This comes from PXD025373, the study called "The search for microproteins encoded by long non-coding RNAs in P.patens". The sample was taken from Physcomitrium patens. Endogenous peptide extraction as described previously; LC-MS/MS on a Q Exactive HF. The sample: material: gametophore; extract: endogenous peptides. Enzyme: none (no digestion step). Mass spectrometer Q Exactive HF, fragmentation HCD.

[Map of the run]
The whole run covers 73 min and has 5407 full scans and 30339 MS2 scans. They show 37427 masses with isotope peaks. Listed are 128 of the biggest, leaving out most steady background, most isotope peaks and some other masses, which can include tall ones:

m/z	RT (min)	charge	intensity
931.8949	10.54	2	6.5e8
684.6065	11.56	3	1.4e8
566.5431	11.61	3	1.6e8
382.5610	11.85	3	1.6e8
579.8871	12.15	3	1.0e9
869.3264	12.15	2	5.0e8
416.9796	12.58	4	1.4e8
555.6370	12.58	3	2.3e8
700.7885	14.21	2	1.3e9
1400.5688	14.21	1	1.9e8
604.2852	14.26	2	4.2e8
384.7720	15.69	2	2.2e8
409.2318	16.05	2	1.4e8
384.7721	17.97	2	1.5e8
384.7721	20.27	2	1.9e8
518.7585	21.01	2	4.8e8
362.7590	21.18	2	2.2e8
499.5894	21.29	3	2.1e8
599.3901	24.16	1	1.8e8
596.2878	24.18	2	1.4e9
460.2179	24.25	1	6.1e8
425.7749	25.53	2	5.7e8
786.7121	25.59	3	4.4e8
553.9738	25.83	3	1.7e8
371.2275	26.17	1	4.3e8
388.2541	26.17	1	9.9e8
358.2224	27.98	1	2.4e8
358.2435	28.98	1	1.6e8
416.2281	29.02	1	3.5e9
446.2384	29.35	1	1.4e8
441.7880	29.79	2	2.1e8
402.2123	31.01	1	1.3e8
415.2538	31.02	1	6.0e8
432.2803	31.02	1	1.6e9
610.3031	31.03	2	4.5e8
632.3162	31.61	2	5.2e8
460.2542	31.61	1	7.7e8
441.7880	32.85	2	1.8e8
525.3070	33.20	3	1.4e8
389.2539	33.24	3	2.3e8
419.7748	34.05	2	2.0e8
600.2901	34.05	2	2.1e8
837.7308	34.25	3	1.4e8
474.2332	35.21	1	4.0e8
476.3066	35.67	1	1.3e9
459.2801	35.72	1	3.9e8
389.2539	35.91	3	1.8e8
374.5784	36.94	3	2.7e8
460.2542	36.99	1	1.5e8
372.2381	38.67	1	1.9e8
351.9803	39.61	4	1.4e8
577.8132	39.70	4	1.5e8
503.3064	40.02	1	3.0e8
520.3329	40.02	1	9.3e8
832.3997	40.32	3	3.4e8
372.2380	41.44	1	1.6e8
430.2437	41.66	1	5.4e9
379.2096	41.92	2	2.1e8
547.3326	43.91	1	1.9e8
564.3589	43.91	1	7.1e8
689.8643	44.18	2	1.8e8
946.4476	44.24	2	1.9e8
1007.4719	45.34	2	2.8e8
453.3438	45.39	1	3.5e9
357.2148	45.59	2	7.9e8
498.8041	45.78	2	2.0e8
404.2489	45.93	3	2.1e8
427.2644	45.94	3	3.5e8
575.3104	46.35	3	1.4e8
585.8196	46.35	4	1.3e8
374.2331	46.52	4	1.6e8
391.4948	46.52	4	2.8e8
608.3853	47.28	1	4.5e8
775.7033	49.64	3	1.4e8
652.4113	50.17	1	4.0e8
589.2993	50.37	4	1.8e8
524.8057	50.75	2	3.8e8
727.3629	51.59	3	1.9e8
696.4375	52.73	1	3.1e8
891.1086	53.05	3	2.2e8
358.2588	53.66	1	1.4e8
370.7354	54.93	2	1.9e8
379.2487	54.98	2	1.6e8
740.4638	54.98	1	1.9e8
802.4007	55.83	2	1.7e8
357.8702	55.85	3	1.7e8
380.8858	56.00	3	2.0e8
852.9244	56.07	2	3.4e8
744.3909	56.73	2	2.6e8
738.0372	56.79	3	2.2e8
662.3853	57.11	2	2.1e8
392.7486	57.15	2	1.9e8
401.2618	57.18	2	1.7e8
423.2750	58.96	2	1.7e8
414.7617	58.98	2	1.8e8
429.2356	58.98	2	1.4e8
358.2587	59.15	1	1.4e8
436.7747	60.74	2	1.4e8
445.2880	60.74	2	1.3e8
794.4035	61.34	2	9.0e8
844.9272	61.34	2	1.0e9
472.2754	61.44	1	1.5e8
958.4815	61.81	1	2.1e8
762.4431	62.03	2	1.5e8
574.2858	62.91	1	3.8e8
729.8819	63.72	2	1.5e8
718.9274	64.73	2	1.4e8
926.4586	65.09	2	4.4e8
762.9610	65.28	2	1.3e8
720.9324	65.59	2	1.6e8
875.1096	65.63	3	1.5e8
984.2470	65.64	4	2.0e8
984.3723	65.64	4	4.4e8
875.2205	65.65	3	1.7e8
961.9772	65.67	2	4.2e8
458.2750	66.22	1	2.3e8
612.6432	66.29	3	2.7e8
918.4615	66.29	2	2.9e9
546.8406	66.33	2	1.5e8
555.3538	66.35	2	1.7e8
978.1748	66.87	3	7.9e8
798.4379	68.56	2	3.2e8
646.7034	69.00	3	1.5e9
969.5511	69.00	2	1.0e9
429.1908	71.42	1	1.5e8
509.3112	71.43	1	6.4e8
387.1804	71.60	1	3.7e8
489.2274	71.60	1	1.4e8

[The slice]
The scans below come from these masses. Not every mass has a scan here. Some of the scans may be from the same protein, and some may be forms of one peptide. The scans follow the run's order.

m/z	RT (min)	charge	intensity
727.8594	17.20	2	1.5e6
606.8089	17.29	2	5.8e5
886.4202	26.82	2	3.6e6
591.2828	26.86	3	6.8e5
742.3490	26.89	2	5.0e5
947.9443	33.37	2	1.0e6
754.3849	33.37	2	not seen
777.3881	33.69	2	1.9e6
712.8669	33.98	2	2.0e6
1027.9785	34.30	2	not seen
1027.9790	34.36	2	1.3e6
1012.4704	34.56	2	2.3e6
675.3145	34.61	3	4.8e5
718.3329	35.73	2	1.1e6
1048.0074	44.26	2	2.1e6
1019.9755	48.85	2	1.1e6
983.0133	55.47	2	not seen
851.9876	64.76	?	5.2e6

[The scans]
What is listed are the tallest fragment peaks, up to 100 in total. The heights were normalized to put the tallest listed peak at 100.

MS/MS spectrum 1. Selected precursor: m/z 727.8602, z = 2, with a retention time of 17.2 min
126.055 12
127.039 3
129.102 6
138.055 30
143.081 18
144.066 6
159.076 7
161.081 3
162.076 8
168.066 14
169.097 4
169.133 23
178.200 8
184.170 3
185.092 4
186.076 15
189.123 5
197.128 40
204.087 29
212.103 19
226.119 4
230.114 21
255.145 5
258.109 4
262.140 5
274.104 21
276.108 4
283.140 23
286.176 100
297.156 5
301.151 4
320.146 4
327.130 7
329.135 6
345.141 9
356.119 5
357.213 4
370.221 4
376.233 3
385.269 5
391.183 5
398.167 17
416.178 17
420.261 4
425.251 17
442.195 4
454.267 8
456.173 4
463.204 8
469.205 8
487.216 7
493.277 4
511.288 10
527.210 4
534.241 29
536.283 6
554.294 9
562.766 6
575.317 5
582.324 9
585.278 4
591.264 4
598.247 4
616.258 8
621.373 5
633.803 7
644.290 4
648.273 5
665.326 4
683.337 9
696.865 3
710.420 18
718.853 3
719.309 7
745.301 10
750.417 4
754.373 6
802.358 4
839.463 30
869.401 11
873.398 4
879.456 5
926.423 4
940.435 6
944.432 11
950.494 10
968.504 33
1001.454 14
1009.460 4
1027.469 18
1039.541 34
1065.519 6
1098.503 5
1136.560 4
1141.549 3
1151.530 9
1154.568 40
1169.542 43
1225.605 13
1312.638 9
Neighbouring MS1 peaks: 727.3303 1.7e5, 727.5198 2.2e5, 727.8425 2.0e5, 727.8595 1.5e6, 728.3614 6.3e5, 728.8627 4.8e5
Assignments: y2 +VA = 189.123, y3 +P = 286.176, y4 +A = 357.213, y5 +P = 454.267, y6 +G = 511.288, y7 +A = 582.324, y8 +K = 710.420, y9 +E = 839.463, y10 +E = 968.504, y11 +A = 1039.541, y12 +D = 1154.568, y13 +A = 1225.605, y14 +S = 1312.638, b2 +AA = 143.081, b3 +S = 230.114, b4 +A = 301.151, b5 +D = 416.178, b6 +A = 487.216, b7 +E = 616.258, b8 +E = 745.301, b9 +K = 873.398, b10 +A = 944.432, b11 +G = 1001.454, b12 +P = 1098.503, b13 +A = 1169.542, b13^2 = 585.278, b14^2 +P = 633.803, b15^2 +V = 683.337, y10-H2O = 950.494, y12-H2O = 1136.560, b3-H2O = 212.103, b4-H2O = 283.140, b5-H2O = 398.167, b6-H2O = 469.205, b7-H2O = 598.247, b10-H2O = 926.423, b13-H2O = 1151.530, a13 = 1141.549, precursor-H2O^2 = 718.853, internal AS = 159.076, internal PA = 169.097, internal PV-CO = 169.133, internal PV = 197.128, internal AGP = 226.119, internal ADA = 258.109, internal SAD = 274.104, internal AGPA = 297.156, internal ASAD = 345.141
Putative IDs:
#1 AASADAEEKAGPAPVA, 0.99
Protein: Uncharacterized protein (LOC112274277, A0A2K1IR35)

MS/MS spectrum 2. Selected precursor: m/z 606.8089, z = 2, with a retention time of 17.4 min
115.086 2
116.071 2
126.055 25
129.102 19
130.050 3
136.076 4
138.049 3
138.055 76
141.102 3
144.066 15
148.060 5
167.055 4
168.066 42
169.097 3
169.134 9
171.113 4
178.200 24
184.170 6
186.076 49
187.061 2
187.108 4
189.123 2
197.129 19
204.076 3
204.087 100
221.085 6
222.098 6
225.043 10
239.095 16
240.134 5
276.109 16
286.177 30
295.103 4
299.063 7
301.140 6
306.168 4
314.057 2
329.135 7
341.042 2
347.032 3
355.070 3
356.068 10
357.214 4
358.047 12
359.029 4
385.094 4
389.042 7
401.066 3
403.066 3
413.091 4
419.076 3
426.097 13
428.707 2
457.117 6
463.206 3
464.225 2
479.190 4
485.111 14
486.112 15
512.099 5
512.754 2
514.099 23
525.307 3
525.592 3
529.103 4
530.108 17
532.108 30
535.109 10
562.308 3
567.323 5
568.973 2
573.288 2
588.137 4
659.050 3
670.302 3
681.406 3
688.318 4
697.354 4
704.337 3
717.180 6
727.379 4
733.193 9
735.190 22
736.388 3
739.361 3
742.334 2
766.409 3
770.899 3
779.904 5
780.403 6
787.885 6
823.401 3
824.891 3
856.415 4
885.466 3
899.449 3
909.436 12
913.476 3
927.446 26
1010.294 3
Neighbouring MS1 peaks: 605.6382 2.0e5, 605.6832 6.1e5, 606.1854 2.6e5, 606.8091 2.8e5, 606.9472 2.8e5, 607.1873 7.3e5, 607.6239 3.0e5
Assignments: y2 +VA = 189.123, y3 +P = 286.177, y4 +A = 357.214, y6 +PA = 525.307, b6 = 688.318, b8 +PA = 856.415, b8^2 = 428.707, b9 +A = 927.446, b9^2 = 464.225, b10^2 +P = 512.754, y2-H2O = 171.113, b6-H2O = 670.302, b9-H2O = 909.436, a9 = 899.449
Putative IDs:
#1 ETKAEEPAAPVA, 0.90
Protein: Uncharacterized protein (LOC112274277, A0A2K1IR35)

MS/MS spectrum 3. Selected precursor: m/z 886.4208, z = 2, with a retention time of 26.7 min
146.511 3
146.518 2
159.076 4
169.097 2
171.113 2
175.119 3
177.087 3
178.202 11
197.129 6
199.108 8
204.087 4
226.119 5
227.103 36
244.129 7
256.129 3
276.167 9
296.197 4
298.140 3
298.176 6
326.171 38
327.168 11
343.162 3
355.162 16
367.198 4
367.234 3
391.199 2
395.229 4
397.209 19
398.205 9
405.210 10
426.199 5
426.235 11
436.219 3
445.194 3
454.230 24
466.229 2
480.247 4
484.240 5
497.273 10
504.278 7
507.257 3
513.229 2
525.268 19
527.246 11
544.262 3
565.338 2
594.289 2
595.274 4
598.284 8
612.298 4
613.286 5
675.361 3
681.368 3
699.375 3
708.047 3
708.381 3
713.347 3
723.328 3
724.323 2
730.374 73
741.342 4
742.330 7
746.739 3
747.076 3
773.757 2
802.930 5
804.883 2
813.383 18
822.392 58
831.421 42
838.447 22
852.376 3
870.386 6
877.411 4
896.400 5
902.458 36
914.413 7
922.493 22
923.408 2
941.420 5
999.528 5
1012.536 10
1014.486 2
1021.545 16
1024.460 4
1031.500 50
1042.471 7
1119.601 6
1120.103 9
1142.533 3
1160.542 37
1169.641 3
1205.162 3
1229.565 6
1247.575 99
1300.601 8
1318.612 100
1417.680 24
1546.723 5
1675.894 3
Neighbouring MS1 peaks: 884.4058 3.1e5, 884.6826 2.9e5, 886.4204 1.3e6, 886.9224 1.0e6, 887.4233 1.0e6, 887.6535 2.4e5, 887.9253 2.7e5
Assignments: y1 +R = 175.119, y2 +T = 276.167, y3 +E = 405.210, y4 +V = 504.278, y6 +PE = 730.374, y7 +T = 831.421, y8 +A = 902.458, y9 +E = 1031.500, y10 +E = 1160.542, y11 +S = 1247.575, y12 +A = 1318.612, y13 +V = 1417.680, y14 +E = 1546.723, y15^2 +P = 822.392, b3 +GAP = 226.119, b4 +E = 355.162, b5 +V = 454.230, b6 +A = 525.268, b7 +S = 612.298, b8 +E = 741.342, b9 +E = 870.386, b10 +A = 941.420, b11 +T = 1042.471, y6-NH3 = 713.347, y10-H2O = 1142.533, y11-H2O = 1229.565, y12-H2O = 1300.601, y15-H2O^2 = 813.383, b5-H2O = 436.219, b6-H2O = 507.257, b7-H2O = 594.289, b8-H2O = 723.328, b9-H2O = 852.376, b10-H2O = 923.408, b11-H2O = 1024.460, a4 = 327.168, a5 = 426.235, a6 = 497.273, precursor-H2O^2 = 877.411, internal AS = 159.076, internal AP = 169.097, internal VA = 171.113, internal TP = 199.108, internal PE = 227.103, internal APE = 298.140, internal PEV = 326.171, internal APEV = 397.209, internal PEVAS = 484.240, internal PEVASE = 613.286
Putative IDs:
#1 GAPEVASEEATPEVETR, 0.99
Protein: Uncharacterized protein (LOC112274277, A0A2K1IR35)

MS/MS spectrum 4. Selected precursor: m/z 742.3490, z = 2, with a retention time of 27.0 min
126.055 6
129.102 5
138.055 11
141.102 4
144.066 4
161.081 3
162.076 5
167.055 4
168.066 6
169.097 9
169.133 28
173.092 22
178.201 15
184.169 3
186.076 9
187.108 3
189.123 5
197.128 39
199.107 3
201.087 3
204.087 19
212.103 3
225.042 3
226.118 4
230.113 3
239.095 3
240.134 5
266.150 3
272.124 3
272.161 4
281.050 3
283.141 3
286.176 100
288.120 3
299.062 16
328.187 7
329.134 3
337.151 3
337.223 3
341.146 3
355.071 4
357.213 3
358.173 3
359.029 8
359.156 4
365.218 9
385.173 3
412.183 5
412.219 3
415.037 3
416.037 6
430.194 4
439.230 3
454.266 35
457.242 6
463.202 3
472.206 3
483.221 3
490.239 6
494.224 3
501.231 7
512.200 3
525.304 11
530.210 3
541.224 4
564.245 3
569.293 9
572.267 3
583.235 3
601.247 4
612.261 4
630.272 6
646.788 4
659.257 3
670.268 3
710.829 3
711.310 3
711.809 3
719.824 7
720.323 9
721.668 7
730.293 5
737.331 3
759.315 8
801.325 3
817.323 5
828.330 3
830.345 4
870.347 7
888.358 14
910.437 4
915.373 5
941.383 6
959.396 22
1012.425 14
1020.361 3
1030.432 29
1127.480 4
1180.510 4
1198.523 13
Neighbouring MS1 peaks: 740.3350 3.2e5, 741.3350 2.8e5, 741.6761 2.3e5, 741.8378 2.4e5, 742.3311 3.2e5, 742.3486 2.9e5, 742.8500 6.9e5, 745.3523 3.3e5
Assignments: y2 +VA = 189.123, y3 +P = 286.176, y4 +A = 357.213, y5 +P = 454.266, y6 +A = 525.304, b3 +AAS = 230.113, b5 +AE = 430.194, b6 +A = 501.231, b7 +E = 630.272, b8 +E = 759.315, b9 +E = 888.358, b10 +A = 959.396, b11 +A = 1030.432, b12 +P = 1127.480, b13 +A = 1198.523, b3-H2O = 212.103, b4-H2O = 283.141, b5-H2O = 412.183, b6-H2O = 483.221, b7-H2O = 612.261, b9-H2O = 870.347, b10-H2O = 941.383, b11-H2O = 1012.425, b13-H2O = 1180.510, internal AP-CO = 141.102, internal AP = 169.097, internal PV-CO = 169.133, internal AE-CO = 173.092, internal PV = 197.128, internal AE = 201.087, internal AAP = 240.134, internal PAP = 266.150, internal AEA = 272.124, internal SAE = 288.120, internal ASAE = 359.156, internal PAPV = 365.218
Putative IDs:
#1 AASAEAEEEAAPAPVA, 0.99
Protein: Uncharacterized protein (LOC112274277, A0A2K1IR35)

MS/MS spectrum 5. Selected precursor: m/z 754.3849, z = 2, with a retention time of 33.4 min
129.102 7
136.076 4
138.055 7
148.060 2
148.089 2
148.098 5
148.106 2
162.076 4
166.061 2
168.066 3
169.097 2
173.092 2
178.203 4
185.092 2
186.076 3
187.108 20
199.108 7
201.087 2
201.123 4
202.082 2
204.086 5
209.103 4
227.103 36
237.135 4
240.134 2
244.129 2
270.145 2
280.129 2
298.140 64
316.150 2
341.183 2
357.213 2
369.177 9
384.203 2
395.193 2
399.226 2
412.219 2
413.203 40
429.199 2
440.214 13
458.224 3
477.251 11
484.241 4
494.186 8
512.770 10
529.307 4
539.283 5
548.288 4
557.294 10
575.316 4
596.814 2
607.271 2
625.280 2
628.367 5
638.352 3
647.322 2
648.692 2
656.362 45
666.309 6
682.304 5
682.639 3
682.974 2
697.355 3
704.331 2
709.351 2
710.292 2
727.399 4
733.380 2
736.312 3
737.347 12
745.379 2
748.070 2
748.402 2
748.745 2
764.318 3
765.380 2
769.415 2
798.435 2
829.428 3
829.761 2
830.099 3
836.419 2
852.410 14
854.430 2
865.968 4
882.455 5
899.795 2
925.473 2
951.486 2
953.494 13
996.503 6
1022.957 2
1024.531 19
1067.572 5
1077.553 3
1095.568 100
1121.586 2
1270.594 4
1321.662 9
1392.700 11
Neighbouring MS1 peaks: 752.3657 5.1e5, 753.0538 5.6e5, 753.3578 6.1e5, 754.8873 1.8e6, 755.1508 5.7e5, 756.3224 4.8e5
Assignments: y2 +AP = 187.108, y3 +E = 316.150, y4 +P = 413.203, y5 +A = 484.241, y9 = 852.410, y10 +V = 951.486, b4 = 458.224, b5 +V = 557.294, b6 +V = 656.362, b8 +PE = 882.455, b9 +A = 953.494, b9^2 = 477.251, b10 +A = 1024.531, b10^2 = 512.770, b11 +A = 1095.568, b11^2 = 548.288, b12^2 +P = 596.814, b13 +E = 1321.662, b14 +A = 1392.700, y2-H2O = 169.097, y3-H2O = 298.140, y4-H2O = 395.193, y8-H2O = 737.347, b2-H2O = 240.134, b4-H2O = 440.214, b5-H2O = 539.283, b6-H2O = 638.352, b11-H2O = 1077.553, a6 = 628.367, a11 = 1067.572, precursor-H2O^2 = 745.379, internal EA-CO = 173.092, internal PE-CO = 199.108, internal EA = 201.087, internal PE = 227.103, internal PEAA = 369.177, internal AEVV = 399.226, internal EAEV = 429.199
Putative IDs:
#1 KEAEVVPEAAAPEAP, 0.99
Protein: Uncharacterized protein (LOC112274277, A0A2K1IR35)

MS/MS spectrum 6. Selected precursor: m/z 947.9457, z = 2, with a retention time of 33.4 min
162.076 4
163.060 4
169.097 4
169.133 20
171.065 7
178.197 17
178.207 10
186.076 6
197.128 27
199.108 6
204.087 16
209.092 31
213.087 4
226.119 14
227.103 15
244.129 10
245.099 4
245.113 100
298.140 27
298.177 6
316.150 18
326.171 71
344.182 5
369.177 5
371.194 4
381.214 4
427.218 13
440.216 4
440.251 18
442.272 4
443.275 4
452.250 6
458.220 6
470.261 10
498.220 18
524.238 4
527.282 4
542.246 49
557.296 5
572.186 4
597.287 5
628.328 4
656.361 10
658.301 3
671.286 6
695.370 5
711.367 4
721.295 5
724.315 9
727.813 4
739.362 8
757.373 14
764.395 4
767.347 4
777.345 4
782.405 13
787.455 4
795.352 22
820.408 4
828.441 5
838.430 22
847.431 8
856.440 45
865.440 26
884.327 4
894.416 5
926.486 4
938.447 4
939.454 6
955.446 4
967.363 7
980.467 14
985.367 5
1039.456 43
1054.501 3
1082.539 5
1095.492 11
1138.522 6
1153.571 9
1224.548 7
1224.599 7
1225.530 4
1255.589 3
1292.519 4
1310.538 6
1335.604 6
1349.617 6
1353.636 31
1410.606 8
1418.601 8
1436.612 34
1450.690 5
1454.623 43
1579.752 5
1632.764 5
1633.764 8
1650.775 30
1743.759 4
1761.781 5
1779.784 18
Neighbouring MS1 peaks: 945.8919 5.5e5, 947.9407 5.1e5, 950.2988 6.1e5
Assignments: y2 +PE = 245.113, y3 +A = 316.150, y5 +PE = 542.246, y6 +E = 671.286, y10 = 1039.456, y11 +V = 1138.522, b4 = 458.220, b6 +AE = 658.301, b7 +V = 757.373, b8 +V = 856.440, b10 +PE = 1082.539, b11 +A = 1153.571, b12 +A = 1224.599, b13 +E = 1353.636, b14 +P = 1450.690, b15 +E = 1579.752, b16 +A = 1650.775, y2-H2O = 227.103, y3-H2O = 298.140, y5-H2O = 524.238, y7-H2O = 724.315, y8-H2O = 795.352, b4-H2O = 440.216, b7-H2O = 739.362, b8-H2O = 838.430, b16-H2O = 1632.764, b16-NH3 = 1633.764, a8 = 828.441, internal AP = 169.097, internal VP-CO = 169.133, internal VP = 197.128, internal VPE = 326.171, internal PEAA = 369.177, internal PEAAE = 498.220
Putative IDs:
#1 EAKEAEVVPEAAEPEAPE, 0.99
Protein: Uncharacterized protein (LOC112274277, A0A2K1IR35)

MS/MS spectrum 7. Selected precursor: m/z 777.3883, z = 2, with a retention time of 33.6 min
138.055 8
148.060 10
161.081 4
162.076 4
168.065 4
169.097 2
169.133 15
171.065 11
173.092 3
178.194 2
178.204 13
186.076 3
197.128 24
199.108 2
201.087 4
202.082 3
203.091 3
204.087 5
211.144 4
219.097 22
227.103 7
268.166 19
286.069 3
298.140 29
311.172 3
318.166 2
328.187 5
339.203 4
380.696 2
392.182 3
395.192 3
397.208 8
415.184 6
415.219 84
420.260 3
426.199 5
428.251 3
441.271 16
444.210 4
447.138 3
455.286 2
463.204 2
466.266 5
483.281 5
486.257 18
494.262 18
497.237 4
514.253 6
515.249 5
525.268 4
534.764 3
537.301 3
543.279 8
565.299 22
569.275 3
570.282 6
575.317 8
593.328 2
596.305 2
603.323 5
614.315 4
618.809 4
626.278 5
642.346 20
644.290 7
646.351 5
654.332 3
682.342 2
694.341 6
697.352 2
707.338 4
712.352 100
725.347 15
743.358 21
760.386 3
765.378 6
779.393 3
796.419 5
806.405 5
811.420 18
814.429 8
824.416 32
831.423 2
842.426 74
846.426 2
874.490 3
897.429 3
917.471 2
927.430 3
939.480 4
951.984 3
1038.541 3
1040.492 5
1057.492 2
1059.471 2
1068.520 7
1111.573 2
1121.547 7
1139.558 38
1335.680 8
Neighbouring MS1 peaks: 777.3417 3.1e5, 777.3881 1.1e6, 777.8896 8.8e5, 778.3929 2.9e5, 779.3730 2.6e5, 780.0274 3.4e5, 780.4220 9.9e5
Assignments: y1 +E = 148.060, y2 +A = 219.097, y3 +V = 318.166, y4 +P = 415.219, y5 +A = 486.257, y7 +PE = 712.352, y8 +V = 811.420, b2 +EA = 201.087, b4 +KD = 444.210, b5 +A = 515.249, b6 +E = 644.290, b7 +V = 743.358, b8 +V = 842.426, b9 +P = 939.480, b10 +E = 1068.520, b10^2 = 534.764, b11 +A = 1139.558, b11^2 = 570.282, b12^2 +P = 618.809, b13 +V = 1335.680, y4-H2O = 397.208, y7-H2O = 694.341, b3-H2O = 311.172, b4-H2O = 426.199, b5-H2O = 497.237, b6-H2O = 626.278, b7-H2O = 725.347, b8-H2O = 824.416, b11-H2O = 1121.547, a2 = 173.092, a8 = 814.429, internal AP = 169.097, internal VP-CO = 169.133, internal VP = 197.128, internal PE-CO = 199.108, internal PE = 227.103, internal APV = 268.166, internal PEA = 298.140, internal EVV = 328.187, internal APVA = 339.203, internal PEAP = 395.192, internal DAEV = 415.184, internal PEAPV = 494.262, internal PEAPVA = 565.299
Putative IDs:
#1 EAKDAEVVPEAPVAE, 0.99
Protein: Uncharacterized protein (LOC112274277, A0A2K1IR35)

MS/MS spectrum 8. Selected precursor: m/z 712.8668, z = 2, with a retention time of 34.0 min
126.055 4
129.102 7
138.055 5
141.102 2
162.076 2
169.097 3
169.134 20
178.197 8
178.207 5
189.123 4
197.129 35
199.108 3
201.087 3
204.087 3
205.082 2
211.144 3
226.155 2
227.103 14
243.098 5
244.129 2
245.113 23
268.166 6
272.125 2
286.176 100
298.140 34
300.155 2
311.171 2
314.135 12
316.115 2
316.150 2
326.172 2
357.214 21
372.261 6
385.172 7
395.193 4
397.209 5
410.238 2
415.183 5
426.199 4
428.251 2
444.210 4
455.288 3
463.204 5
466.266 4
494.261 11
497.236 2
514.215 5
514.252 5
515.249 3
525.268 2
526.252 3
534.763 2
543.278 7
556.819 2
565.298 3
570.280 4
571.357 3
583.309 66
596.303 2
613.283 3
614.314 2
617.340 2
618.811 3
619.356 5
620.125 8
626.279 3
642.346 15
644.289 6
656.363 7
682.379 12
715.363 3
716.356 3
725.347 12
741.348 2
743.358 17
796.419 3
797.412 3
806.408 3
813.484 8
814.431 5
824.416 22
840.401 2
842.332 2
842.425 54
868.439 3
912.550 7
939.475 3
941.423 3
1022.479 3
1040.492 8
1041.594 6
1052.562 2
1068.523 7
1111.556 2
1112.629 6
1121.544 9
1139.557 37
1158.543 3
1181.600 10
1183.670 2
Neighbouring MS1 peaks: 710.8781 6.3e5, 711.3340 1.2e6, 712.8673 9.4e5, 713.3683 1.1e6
Against scan 7, the neutral mass is about 129.04 Da lighter. Shared peaks include that scan's b7, b8, b9, b10, b10^2, b11, b11^2 and b12^2. Moved by the same mass: scan 7's y3 to 189.123 (y2 here), y4 to 286.176 (y3 here), y5 to 357.214 (y4 here), y7 to 583.309 (y6 here), y8 to 682.379 (y7 here).
Assignments: y2 +VA = 189.123, y3 +P = 286.176, y4 +A = 357.214, y6 +PE = 583.309, y7 +V = 682.379, b2 +EA = 201.087, b4 +KD = 444.210, b5 +A = 515.249, b6 +E = 644.289, b7 +V = 743.358, b8 +V = 842.425, b9 +P = 939.475, b10 +E = 1068.523, b10^2 = 534.763, b11 +A = 1139.557, b11^2 = 570.280, b12^2 +P = 618.811, y3-H2O = 268.166, y6-H2O = 565.298, b3-H2O = 311.171, b4-H2O = 426.199, b5-H2O = 497.236, b6-H2O = 626.279, b7-H2O = 725.347, b8-H2O = 824.416, b10-NH3^2 = 526.252, b11-H2O = 1121.544, a7 = 715.363, a8 = 814.431, internal AP-CO = 141.102, internal AP = 169.097, internal VP-CO = 169.134, internal VP = 197.129, internal PE-CO = 199.108, internal PE = 227.103, internal KD = 244.129, internal PEA = 298.140, internal AEV = 300.155, internal DAE = 316.115, internal VPE = 326.172, internal PEAP = 395.193, internal VPEA = 397.209, internal DAEV = 415.183, internal PEAPV = 494.261
Putative IDs:
#1 EAKDAEVVPEAPVA, 0.99
Protein: Uncharacterized protein (LOC112274277, A0A2K1IR35)

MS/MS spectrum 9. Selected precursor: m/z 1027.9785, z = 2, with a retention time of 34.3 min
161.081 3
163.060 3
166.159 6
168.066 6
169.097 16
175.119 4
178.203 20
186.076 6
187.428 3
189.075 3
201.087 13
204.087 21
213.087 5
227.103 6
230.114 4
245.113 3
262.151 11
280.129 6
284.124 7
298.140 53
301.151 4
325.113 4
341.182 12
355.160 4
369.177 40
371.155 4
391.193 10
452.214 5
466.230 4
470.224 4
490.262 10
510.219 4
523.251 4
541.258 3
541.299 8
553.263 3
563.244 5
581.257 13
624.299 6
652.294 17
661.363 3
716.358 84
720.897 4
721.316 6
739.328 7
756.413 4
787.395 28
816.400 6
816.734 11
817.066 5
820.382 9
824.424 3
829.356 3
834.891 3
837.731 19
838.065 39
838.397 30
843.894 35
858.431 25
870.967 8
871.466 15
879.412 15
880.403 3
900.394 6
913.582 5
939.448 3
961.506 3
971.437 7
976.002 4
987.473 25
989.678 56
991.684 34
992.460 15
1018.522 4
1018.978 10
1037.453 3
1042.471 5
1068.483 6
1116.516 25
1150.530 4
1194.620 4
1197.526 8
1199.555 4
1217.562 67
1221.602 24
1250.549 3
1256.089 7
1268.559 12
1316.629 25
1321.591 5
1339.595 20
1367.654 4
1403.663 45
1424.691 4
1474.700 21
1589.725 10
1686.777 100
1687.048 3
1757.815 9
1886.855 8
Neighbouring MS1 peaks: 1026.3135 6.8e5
Assignments: y1 +R = 175.119, y2 +S = 262.151, y3 +E = 391.193, y4 +V = 490.262, y6 +PE = 716.358, y7 +A = 787.395, y8 +A = 858.431, y9 +E = 987.473, y10 +E = 1116.516, y11 +T = 1217.562, y12 +V = 1316.629, y13 +S = 1403.663, y14 +A = 1474.700, y15 +D = 1589.725, y16 +P = 1686.777, y16^2 = 843.894, y17 +A = 1757.815, y17^2 = 879.412, y18 +E = 1886.855, y19^2 +P = 992.460, b2 +AP = 169.097, b3 +E = 298.140, b4 +A = 369.177, b5 +P = 466.230, b6 +D = 581.257, b7 +A = 652.294, b8 +S = 739.328, b9 +V = 838.397, b10 +T = 939.448, b11 +E = 1068.483, b12 +E = 1197.526, b13 +A = 1268.559, b14 +A = 1339.595, y11-H2O = 1199.555, y16-H2O^2 = 834.891, b3-H2O = 280.129, b6-H2O = 563.244, b8-H2O = 721.316, b9-H2O = 820.382, b13-H2O = 1250.549, b14-H2O = 1321.591, a4 = 341.182, a6 = 553.263, a7 = 624.299, precursor-H2O^2 = 1018.978, internal EA = 201.087, internal PD = 213.087, internal PE = 227.103, internal APD = 284.124, internal APDA = 355.160, internal PDAS = 371.155, internal PDASV = 470.224, internal PEAPD = 510.219
Putative IDs:
#1 APEAPDASVTEEAAPEVESR, 0.99
Protein: Uncharacterized protein (LOC112274277, A0A2K1IR35)

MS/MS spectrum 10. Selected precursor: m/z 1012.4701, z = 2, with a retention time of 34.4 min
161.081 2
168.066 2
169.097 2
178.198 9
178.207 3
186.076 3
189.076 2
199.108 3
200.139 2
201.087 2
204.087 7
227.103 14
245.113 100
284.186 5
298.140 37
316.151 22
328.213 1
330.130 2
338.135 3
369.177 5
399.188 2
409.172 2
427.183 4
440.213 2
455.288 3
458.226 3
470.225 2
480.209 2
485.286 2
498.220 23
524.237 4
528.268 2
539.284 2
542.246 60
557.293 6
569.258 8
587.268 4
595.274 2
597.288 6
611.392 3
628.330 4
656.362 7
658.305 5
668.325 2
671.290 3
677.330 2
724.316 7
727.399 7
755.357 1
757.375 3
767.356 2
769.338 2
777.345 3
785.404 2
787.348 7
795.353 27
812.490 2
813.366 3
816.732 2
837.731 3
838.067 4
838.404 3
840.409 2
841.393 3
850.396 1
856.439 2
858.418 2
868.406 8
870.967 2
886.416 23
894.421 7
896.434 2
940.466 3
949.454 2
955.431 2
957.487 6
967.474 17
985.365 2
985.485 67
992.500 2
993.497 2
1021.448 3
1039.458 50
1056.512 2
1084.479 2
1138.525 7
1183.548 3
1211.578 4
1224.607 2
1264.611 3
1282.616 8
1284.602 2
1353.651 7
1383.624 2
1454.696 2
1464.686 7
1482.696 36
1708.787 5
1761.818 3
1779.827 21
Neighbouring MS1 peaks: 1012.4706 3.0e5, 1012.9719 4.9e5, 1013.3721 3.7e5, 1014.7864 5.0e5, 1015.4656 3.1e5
Relative to scan 6, the neutral mass is about 129.05 Da heavier. Recurring here: that scan's y2, y3, y5, y6, y10 and y11. Shifted by that mass: that scan's b4 to 587.268 (b5 here), b6 to 787.348 (b7 here), b7 to 886.416 (b8 here), b8 to 985.485 (b9 here), b10 to 1211.578 (b11 here).
Assignments: y2 +PE = 245.113, y3 +A = 316.151, y5 +PE = 542.246, y6 +E = 671.290, y8 +AA = 813.366, y10 +PE = 1039.458, y11 +V = 1138.525, b3 +EEA = 330.130, b4 +K = 458.226, b5 +E = 587.268, b6 +A = 658.305, b7 +E = 787.348, b8 +V = 886.416, b9 +V = 985.485, b11 +PE = 1211.578, b12 +A = 1282.616, b13 +A = 1353.651, b13^2 = 677.330, b14 +E = 1482.696, b16 +PE = 1708.787, b17 +A = 1779.827, y2-H2O = 227.103, y3-H2O = 298.140, y4-H2O = 427.183, y5-H2O = 524.237, y7-H2O = 724.316, y8-H2O = 795.353, y10-H2O = 1021.448, b4-H2O = 440.213, b5-H2O = 569.258, b7-H2O = 769.338, b8-H2O = 868.406, b9-H2O = 967.474, b11-H2O^2 = 597.288, b12-H2O = 1264.611, b13-H2O^2 = 668.325, b14-H2O = 1464.686, b17-H2O = 1761.818, a8 = 858.418, a9 = 957.487, a14 = 1454.696, internal AP = 169.097, internal AK = 200.139, internal EA = 201.087, internal PEAA = 369.177, internal PEAAE = 498.220, internal PEAAEP = 595.274
Putative IDs:
#1 EEAKEAEVVPEAAEPEAPE, 0.99
Protein: Uncharacterized protein (LOC112274277, A0A2K1IR35)

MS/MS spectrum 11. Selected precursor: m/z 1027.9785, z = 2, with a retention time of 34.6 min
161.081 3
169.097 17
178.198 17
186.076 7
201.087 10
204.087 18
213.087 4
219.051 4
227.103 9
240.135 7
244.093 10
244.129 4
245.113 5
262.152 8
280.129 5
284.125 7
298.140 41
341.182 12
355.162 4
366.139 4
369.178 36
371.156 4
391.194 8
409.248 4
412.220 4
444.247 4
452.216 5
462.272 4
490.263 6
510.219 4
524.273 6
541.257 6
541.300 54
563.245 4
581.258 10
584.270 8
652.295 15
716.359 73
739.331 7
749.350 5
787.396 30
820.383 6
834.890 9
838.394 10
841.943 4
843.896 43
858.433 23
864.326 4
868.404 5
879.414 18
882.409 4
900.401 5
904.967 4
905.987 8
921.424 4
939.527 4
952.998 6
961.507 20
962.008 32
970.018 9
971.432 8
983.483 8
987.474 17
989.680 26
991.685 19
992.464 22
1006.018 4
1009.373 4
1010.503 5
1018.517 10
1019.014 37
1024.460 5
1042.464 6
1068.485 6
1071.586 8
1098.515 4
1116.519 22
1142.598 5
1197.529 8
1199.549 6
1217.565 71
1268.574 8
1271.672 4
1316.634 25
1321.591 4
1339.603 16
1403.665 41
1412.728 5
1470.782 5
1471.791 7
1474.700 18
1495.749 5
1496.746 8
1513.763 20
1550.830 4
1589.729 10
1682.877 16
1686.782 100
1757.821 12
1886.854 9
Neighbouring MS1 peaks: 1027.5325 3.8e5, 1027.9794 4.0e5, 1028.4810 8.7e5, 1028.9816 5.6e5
The same precursor as scan 9 and at about the same time. The peaks in common include scan 9's y14, y15, y16, y16^2, y17, y17^2, y18 and y19^2.
Assignments: y2 +SR = 262.152, y3 +E = 391.194, y4 +V = 490.263, y6 +PE = 716.359, y7 +A = 787.396, y8 +A = 858.433, y9 +E = 987.474, y10 +E = 1116.519, y11 +T = 1217.565, y12 +V = 1316.634, y13 +S = 1403.665, y14 +A = 1474.700, y15 +D = 1589.729, y16 +P = 1686.782, y16^2 = 843.896, y17 +A = 1757.821, y17^2 = 879.414, y18 +E = 1886.854, y19^2 +P = 992.464, b2 +AP = 169.097, b3 +E = 298.140, b4 +A = 369.178, b6 +PD = 581.258, b7 +A = 652.295, b8 +S = 739.331, b9 +V = 838.394, b11 +TE = 1068.485, b12 +E = 1197.529, b13 +A = 1268.574, b14 +A = 1339.603, y10-H2O = 1098.515, y11-H2O = 1199.549, y16-H2O^2 = 834.890, b3-H2O = 280.129, b6-H2O = 563.245, b9-H2O = 820.383, b10-H2O = 921.424, b14-H2O = 1321.591, a4 = 341.182, internal EA = 201.087, internal PD = 213.087, internal PE = 227.103, internal AAP = 240.135, internal APD = 284.125, internal APDA = 355.162, internal PDAS = 371.156, internal PEAPD = 510.219
Putative IDs:
#1 APEAPDASVTEEAAPEVESR, 0.99
Protein: Uncharacterized protein (LOC112274277, A0A2K1IR35)
Likely interfering peptide: DQKPDAKEAPKGFTPPTLN (2+), giving b2 = 244.093, y4 = 444.247, y5 = 541.300, b5 = 584.270, b9 = 983.483, y10 = 1071.586, y12 = 1271.672, b13 = 1412.728, b14 = 1513.763, y16 = 1682.877

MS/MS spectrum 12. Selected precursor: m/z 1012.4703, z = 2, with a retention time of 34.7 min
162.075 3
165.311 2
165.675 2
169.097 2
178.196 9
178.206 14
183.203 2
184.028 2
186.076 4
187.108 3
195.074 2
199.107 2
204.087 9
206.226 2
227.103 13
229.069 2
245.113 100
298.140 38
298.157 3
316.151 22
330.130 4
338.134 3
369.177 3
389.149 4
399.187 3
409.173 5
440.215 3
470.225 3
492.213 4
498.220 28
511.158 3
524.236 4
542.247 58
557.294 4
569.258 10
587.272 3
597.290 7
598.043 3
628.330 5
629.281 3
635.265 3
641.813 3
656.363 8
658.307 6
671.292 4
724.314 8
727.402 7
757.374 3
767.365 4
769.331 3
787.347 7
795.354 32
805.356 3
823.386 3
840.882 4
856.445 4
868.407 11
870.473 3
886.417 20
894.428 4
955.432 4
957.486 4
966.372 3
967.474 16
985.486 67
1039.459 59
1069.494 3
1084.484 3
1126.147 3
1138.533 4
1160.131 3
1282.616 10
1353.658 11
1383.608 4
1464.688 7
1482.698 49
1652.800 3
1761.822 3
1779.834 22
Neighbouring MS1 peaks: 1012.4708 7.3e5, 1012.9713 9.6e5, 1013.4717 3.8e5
The same precursor as scan 10 and at about the same time. The peaks in common include that scan's b14, b17, y2, y3, y5, y6, y10 and y11.
Assignments: y2 +PE = 245.113, y3 +A = 316.151, y5 +PE = 542.247, y6 +E = 671.292, y10 = 1039.459, y11 +V = 1138.533, b3 +EEA = 330.130, b5 +KE = 587.272, b6 +A = 658.307, b7 +E = 787.347, b8 +V = 886.417, b9 +V = 985.486, b12 +PEA = 1282.616, b12^2 = 641.813, b13 +A = 1353.658, b14 +E = 1482.698, b17 +PEA = 1779.834, y2-H2O = 227.103, y3-H2O = 298.140, y5-H2O = 524.236, y7-H2O = 724.314, y8-H2O = 795.354, b4-H2O = 440.215, b5-H2O = 569.258, b7-H2O = 769.331, b8-H2O = 868.407, b9-H2O = 967.474, b11-H2O^2 = 597.290, b14-H2O = 1464.688, b17-H2O = 1761.822, a9 = 957.486, internal AP = 169.097, internal PEAA = 369.177, internal PEAAE = 498.220
Putative IDs:
#1 EEAKEAEVVPEAAEPEAPE, 0.99
Protein: Uncharacterized protein (LOC112274277, A0A2K1IR35)

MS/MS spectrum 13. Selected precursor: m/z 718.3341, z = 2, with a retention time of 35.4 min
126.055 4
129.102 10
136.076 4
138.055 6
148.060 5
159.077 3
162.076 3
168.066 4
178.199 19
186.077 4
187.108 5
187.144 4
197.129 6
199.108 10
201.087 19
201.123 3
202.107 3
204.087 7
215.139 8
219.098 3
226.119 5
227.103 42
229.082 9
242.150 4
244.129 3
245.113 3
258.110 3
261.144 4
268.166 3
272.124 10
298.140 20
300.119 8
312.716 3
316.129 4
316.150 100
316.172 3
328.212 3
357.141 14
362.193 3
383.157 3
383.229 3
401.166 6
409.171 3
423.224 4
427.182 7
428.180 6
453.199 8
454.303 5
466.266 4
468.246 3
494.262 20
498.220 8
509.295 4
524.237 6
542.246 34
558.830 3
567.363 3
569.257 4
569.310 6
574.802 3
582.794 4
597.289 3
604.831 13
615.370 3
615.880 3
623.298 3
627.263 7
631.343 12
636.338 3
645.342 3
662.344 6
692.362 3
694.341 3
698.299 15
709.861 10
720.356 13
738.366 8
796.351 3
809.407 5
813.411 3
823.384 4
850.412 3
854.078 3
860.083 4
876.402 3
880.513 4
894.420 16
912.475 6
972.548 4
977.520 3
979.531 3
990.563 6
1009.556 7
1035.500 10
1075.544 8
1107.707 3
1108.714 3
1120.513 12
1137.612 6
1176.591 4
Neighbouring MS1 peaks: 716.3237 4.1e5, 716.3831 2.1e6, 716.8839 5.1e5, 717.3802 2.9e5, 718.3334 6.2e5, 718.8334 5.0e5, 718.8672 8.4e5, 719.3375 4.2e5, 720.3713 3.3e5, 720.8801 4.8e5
Assignments: y2 +EA = 219.098, y3 +P = 316.150, y5 +PE = 542.246, y7 +PV = 738.366, y8 +A = 809.407, y10 +PE = 1035.500, b2 +EA = 201.087, b3 +A = 272.124, b4 +E = 401.166, b5 +P = 498.220, b6 +E = 627.263, b7 +A = 698.299, b9 +PV = 894.420, b11 +PE = 1120.513, y3-H2O = 298.140, y4-H2O = 427.182, y5-H2O = 524.237, y6-H2O = 623.298, y7-H2O = 720.356, b4-H2O = 383.157, b9-H2O = 876.402, a3 = 244.129, internal PV = 197.129, internal EP-CO = 199.108, internal EP = 227.103, internal APV = 268.166, internal PVPE = 423.224, internal PEPE = 453.199, internal PEAPV = 494.262
Putative IDs:
#1 EAAEPEAPVPEPEA, 0.99
Protein: Uncharacterized protein (LOC112274277, A0A2K1IR35)

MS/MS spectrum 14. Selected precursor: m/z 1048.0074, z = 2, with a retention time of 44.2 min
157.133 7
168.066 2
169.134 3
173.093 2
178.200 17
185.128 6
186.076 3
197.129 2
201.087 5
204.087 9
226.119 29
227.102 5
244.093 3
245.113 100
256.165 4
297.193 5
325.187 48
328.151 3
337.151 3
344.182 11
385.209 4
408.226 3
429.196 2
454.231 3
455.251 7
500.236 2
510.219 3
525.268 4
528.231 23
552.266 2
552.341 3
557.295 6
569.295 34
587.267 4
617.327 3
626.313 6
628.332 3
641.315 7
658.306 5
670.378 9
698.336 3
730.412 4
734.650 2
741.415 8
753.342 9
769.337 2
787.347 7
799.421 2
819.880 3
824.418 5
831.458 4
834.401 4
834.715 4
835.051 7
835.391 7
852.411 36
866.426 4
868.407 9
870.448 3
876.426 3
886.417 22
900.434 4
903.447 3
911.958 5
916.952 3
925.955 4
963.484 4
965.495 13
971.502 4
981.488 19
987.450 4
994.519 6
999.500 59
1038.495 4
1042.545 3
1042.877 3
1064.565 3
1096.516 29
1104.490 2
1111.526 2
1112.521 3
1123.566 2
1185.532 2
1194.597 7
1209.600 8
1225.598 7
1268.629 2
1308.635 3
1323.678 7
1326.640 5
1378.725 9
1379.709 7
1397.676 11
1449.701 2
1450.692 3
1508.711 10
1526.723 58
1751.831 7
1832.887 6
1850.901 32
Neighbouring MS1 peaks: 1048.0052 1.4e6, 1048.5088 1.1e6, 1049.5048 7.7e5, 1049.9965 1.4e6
Assignments: y2 +PE = 245.113, y3 +V = 344.182, y5 +PQ = 569.295, y6 +E = 698.336, y10 = 1096.516, y11 +L = 1209.600, b5 = 587.267, b6 +A = 658.306, b7 +E = 787.347, b8 +V = 886.417, b9 +L = 999.500, b11 +PE = 1225.598, b12 +T = 1326.640, b13 +A = 1397.676, b14 +E = 1526.723, b16 +PQ = 1751.831, b16^2 = 876.426, b17 +V = 1850.901, b17^2 = 925.955, y2-H2O = 227.102, y4-H2O = 454.231, y5-NH3 = 552.266, y8-H2O = 852.411, b7-H2O = 769.337, b8-H2O = 868.407, b9-H2O = 981.488, b12-H2O = 1308.635, b14-H2O = 1508.711, b17-H2O = 1832.887, b17-H2O^2 = 916.952, a9 = 971.502, internal VP-CO = 169.134, internal TA = 173.093, internal VP = 197.129, internal EA = 201.087, internal PQ = 226.119, internal PQV = 325.187, internal PET = 328.151, internal EAEV = 429.196, internal PETAE = 528.231
Putative IDs:
#1 EEAKEAEVLPETAEPQVPE, 0.99
Protein: Uncharacterized protein (LOC112274277, A0A2K1IR35)

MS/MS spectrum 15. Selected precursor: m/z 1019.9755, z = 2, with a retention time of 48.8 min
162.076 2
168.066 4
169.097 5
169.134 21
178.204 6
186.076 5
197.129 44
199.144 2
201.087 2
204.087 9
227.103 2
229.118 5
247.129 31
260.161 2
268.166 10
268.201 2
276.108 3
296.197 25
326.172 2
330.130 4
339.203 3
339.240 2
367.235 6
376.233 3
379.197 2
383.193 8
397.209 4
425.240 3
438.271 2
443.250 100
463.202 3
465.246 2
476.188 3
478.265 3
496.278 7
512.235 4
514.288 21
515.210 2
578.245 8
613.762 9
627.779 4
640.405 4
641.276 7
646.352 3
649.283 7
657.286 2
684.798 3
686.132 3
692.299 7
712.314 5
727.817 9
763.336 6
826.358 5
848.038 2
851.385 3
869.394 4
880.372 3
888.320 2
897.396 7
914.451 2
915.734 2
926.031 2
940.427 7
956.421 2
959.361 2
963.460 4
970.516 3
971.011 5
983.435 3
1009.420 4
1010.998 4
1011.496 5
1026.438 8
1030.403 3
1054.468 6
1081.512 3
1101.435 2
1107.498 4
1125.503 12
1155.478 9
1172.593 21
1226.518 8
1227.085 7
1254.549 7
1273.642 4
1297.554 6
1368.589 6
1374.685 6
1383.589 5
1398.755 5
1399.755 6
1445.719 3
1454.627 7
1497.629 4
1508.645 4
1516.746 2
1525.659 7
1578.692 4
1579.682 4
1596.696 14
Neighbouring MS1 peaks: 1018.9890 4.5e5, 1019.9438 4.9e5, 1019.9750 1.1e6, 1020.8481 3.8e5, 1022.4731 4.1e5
Assignments: y2 +VE = 247.129, y4 +PV = 443.250, y5 +A = 514.288, y9 = 914.451, b2 +EV = 229.118, b3 +P = 326.172, b4 +A = 397.209, b5 +V = 496.278, b8 +DEE = 869.394, b9 +A = 940.427, b10 +N = 1054.468, b11 +A = 1125.503, b12 +E = 1254.549, b13 +E = 1383.589, b14 +A = 1454.627, b15 +A = 1525.659, b16 +A = 1596.696, y4-H2O = 425.240, y11-H2O = 1081.512, b4-H2O = 379.197, b5-H2O = 478.265, b8-H2O = 851.385, b11-H2O = 1107.498, b15-NH3 = 1508.645, b16-H2O = 1578.692, b16-NH3 = 1579.682, internal VPA = 268.166, internal PVV = 296.197, internal EEA = 330.130, internal AAPV = 339.203, internal VPAV = 367.235, internal PAVD = 383.193, internal PAVDE = 512.235, internal PAVDEE = 641.276
Putative IDs:
#1 EVPAVDEEANAEEAAAPVVE, 0.99
Protein: Uncharacterized protein (LOC112274277, A0A2K1IR35)

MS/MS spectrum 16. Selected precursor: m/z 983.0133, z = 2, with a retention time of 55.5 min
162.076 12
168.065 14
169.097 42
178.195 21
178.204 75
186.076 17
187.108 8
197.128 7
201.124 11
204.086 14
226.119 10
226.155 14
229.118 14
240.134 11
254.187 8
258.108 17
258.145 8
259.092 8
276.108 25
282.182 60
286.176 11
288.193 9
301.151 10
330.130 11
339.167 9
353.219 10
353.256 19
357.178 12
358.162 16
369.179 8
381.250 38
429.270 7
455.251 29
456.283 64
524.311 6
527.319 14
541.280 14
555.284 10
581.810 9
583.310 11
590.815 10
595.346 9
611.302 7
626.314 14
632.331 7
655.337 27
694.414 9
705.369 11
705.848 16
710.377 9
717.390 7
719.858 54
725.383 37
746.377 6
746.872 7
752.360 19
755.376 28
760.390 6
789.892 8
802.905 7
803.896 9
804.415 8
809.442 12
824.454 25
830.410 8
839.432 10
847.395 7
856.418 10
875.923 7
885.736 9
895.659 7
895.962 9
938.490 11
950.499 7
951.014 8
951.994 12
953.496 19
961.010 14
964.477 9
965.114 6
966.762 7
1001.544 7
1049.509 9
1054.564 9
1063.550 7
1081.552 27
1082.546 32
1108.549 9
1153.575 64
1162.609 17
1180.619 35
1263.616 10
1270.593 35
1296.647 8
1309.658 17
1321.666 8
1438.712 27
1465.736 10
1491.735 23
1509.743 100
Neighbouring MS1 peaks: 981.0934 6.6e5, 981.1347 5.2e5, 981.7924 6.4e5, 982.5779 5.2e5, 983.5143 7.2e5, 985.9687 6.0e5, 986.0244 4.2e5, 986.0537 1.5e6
Assignments: y3 +LVG = 288.193, y5 +PA = 456.283, y6 +A = 527.319, b2 +EQ = 258.108, b3 +V = 357.178, b10 = 1081.552, b10^2 = 541.280, b11 +V = 1180.619, b11^2 = 590.815, b12 +E = 1309.658, b12^2 = 655.337, b13 +E = 1438.712, b13^2 = 719.858, b14 +A = 1509.743, b14^2 = 755.376, b15^2 +P = 803.896, b17^2 +AL = 895.962, b3-H2O = 339.167, b9-H2O = 964.477, b10-H2O = 1063.550, b11-H2O = 1162.609, b11-H2O^2 = 581.810, b14-H2O = 1491.735, b14-H2O^2 = 746.377, b16-H2O^2 = 830.410, internal APA = 240.134, internal PAL = 282.182, internal AEE = 330.130, internal APAL = 353.219, internal VEE = 358.162, internal EAPA = 369.179, internal PALV = 381.250, internal PKAEEA = 626.314
Putative IDs:
#1 EQVPKAEEAVVEEAPALVG, 0.99
Protein: Uncharacterized protein (LOC112274277, A0A2K1IR35)

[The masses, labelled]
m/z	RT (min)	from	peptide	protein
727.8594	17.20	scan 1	AASADAEEKAGPAPVA	Uncharacterized protein (A0A2K1IR35)
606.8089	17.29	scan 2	ETKAEEPAAPVA	Uncharacterized protein (A0A2K1IR35)
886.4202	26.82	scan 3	GAPEVASEEATPEVETR	Uncharacterized protein (A0A2K1IR35)
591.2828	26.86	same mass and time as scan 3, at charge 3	GAPEVASEEATPEVETR	Uncharacterized protein (A0A2K1IR35)
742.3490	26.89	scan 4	AASAEAEEEAAPAPVA	Uncharacterized protein (A0A2K1IR35)
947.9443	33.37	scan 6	EAKEAEVVPEAAEPEAPE	Uncharacterized protein (A0A2K1IR35)
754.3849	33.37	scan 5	KEAEVVPEAAAPEAP	Uncharacterized protein (A0A2K1IR35)
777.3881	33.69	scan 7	EAKDAEVVPEAPVAE	Uncharacterized protein (A0A2K1IR35)
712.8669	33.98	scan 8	EAKDAEVVPEAPVA	Uncharacterized protein (A0A2K1IR35)
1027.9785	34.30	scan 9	APEAPDASVTEEAAPEVESR	Uncharacterized protein (A0A2K1IR35)
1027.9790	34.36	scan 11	APEAPDASVTEEAAPEVESR	Uncharacterized protein (A0A2K1IR35)
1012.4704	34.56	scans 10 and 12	EEAKEAEVVPEAAEPEAPE	Uncharacterized protein (A0A2K1IR35)
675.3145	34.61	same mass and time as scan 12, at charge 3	EEAKEAEVVPEAAEPEAPE	Uncharacterized protein (A0A2K1IR35)
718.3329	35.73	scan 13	EAAEPEAPVPEPEA	Uncharacterized protein (A0A2K1IR35)
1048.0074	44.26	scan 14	EEAKEAEVLPETAEPQVPE	Uncharacterized protein (A0A2K1IR35)
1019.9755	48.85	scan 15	EVPAVDEEANAEEAAAPVVE	Uncharacterized protein (A0A2K1IR35)
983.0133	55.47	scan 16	EQVPKAEEAVVEEAPALVG	Uncharacterized protein (A0A2K1IR35)
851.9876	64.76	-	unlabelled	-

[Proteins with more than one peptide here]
- Scans 1, 2, 3, 4, 5, 6, 7, 8, 9, 10, 11, 12, 13, 14, 15 and 16: 14 peptides of Uncharacterized protein (LOC112274277, A0A2K1IR35). These scans cover residues 577-591, 765-783, 889-907, 1073-1088, 1268-1281, 1407-1423, 1788-1806, 1861-1876, 1897-1908, 2121-2155 and 2158-2177 of its 3761 residues.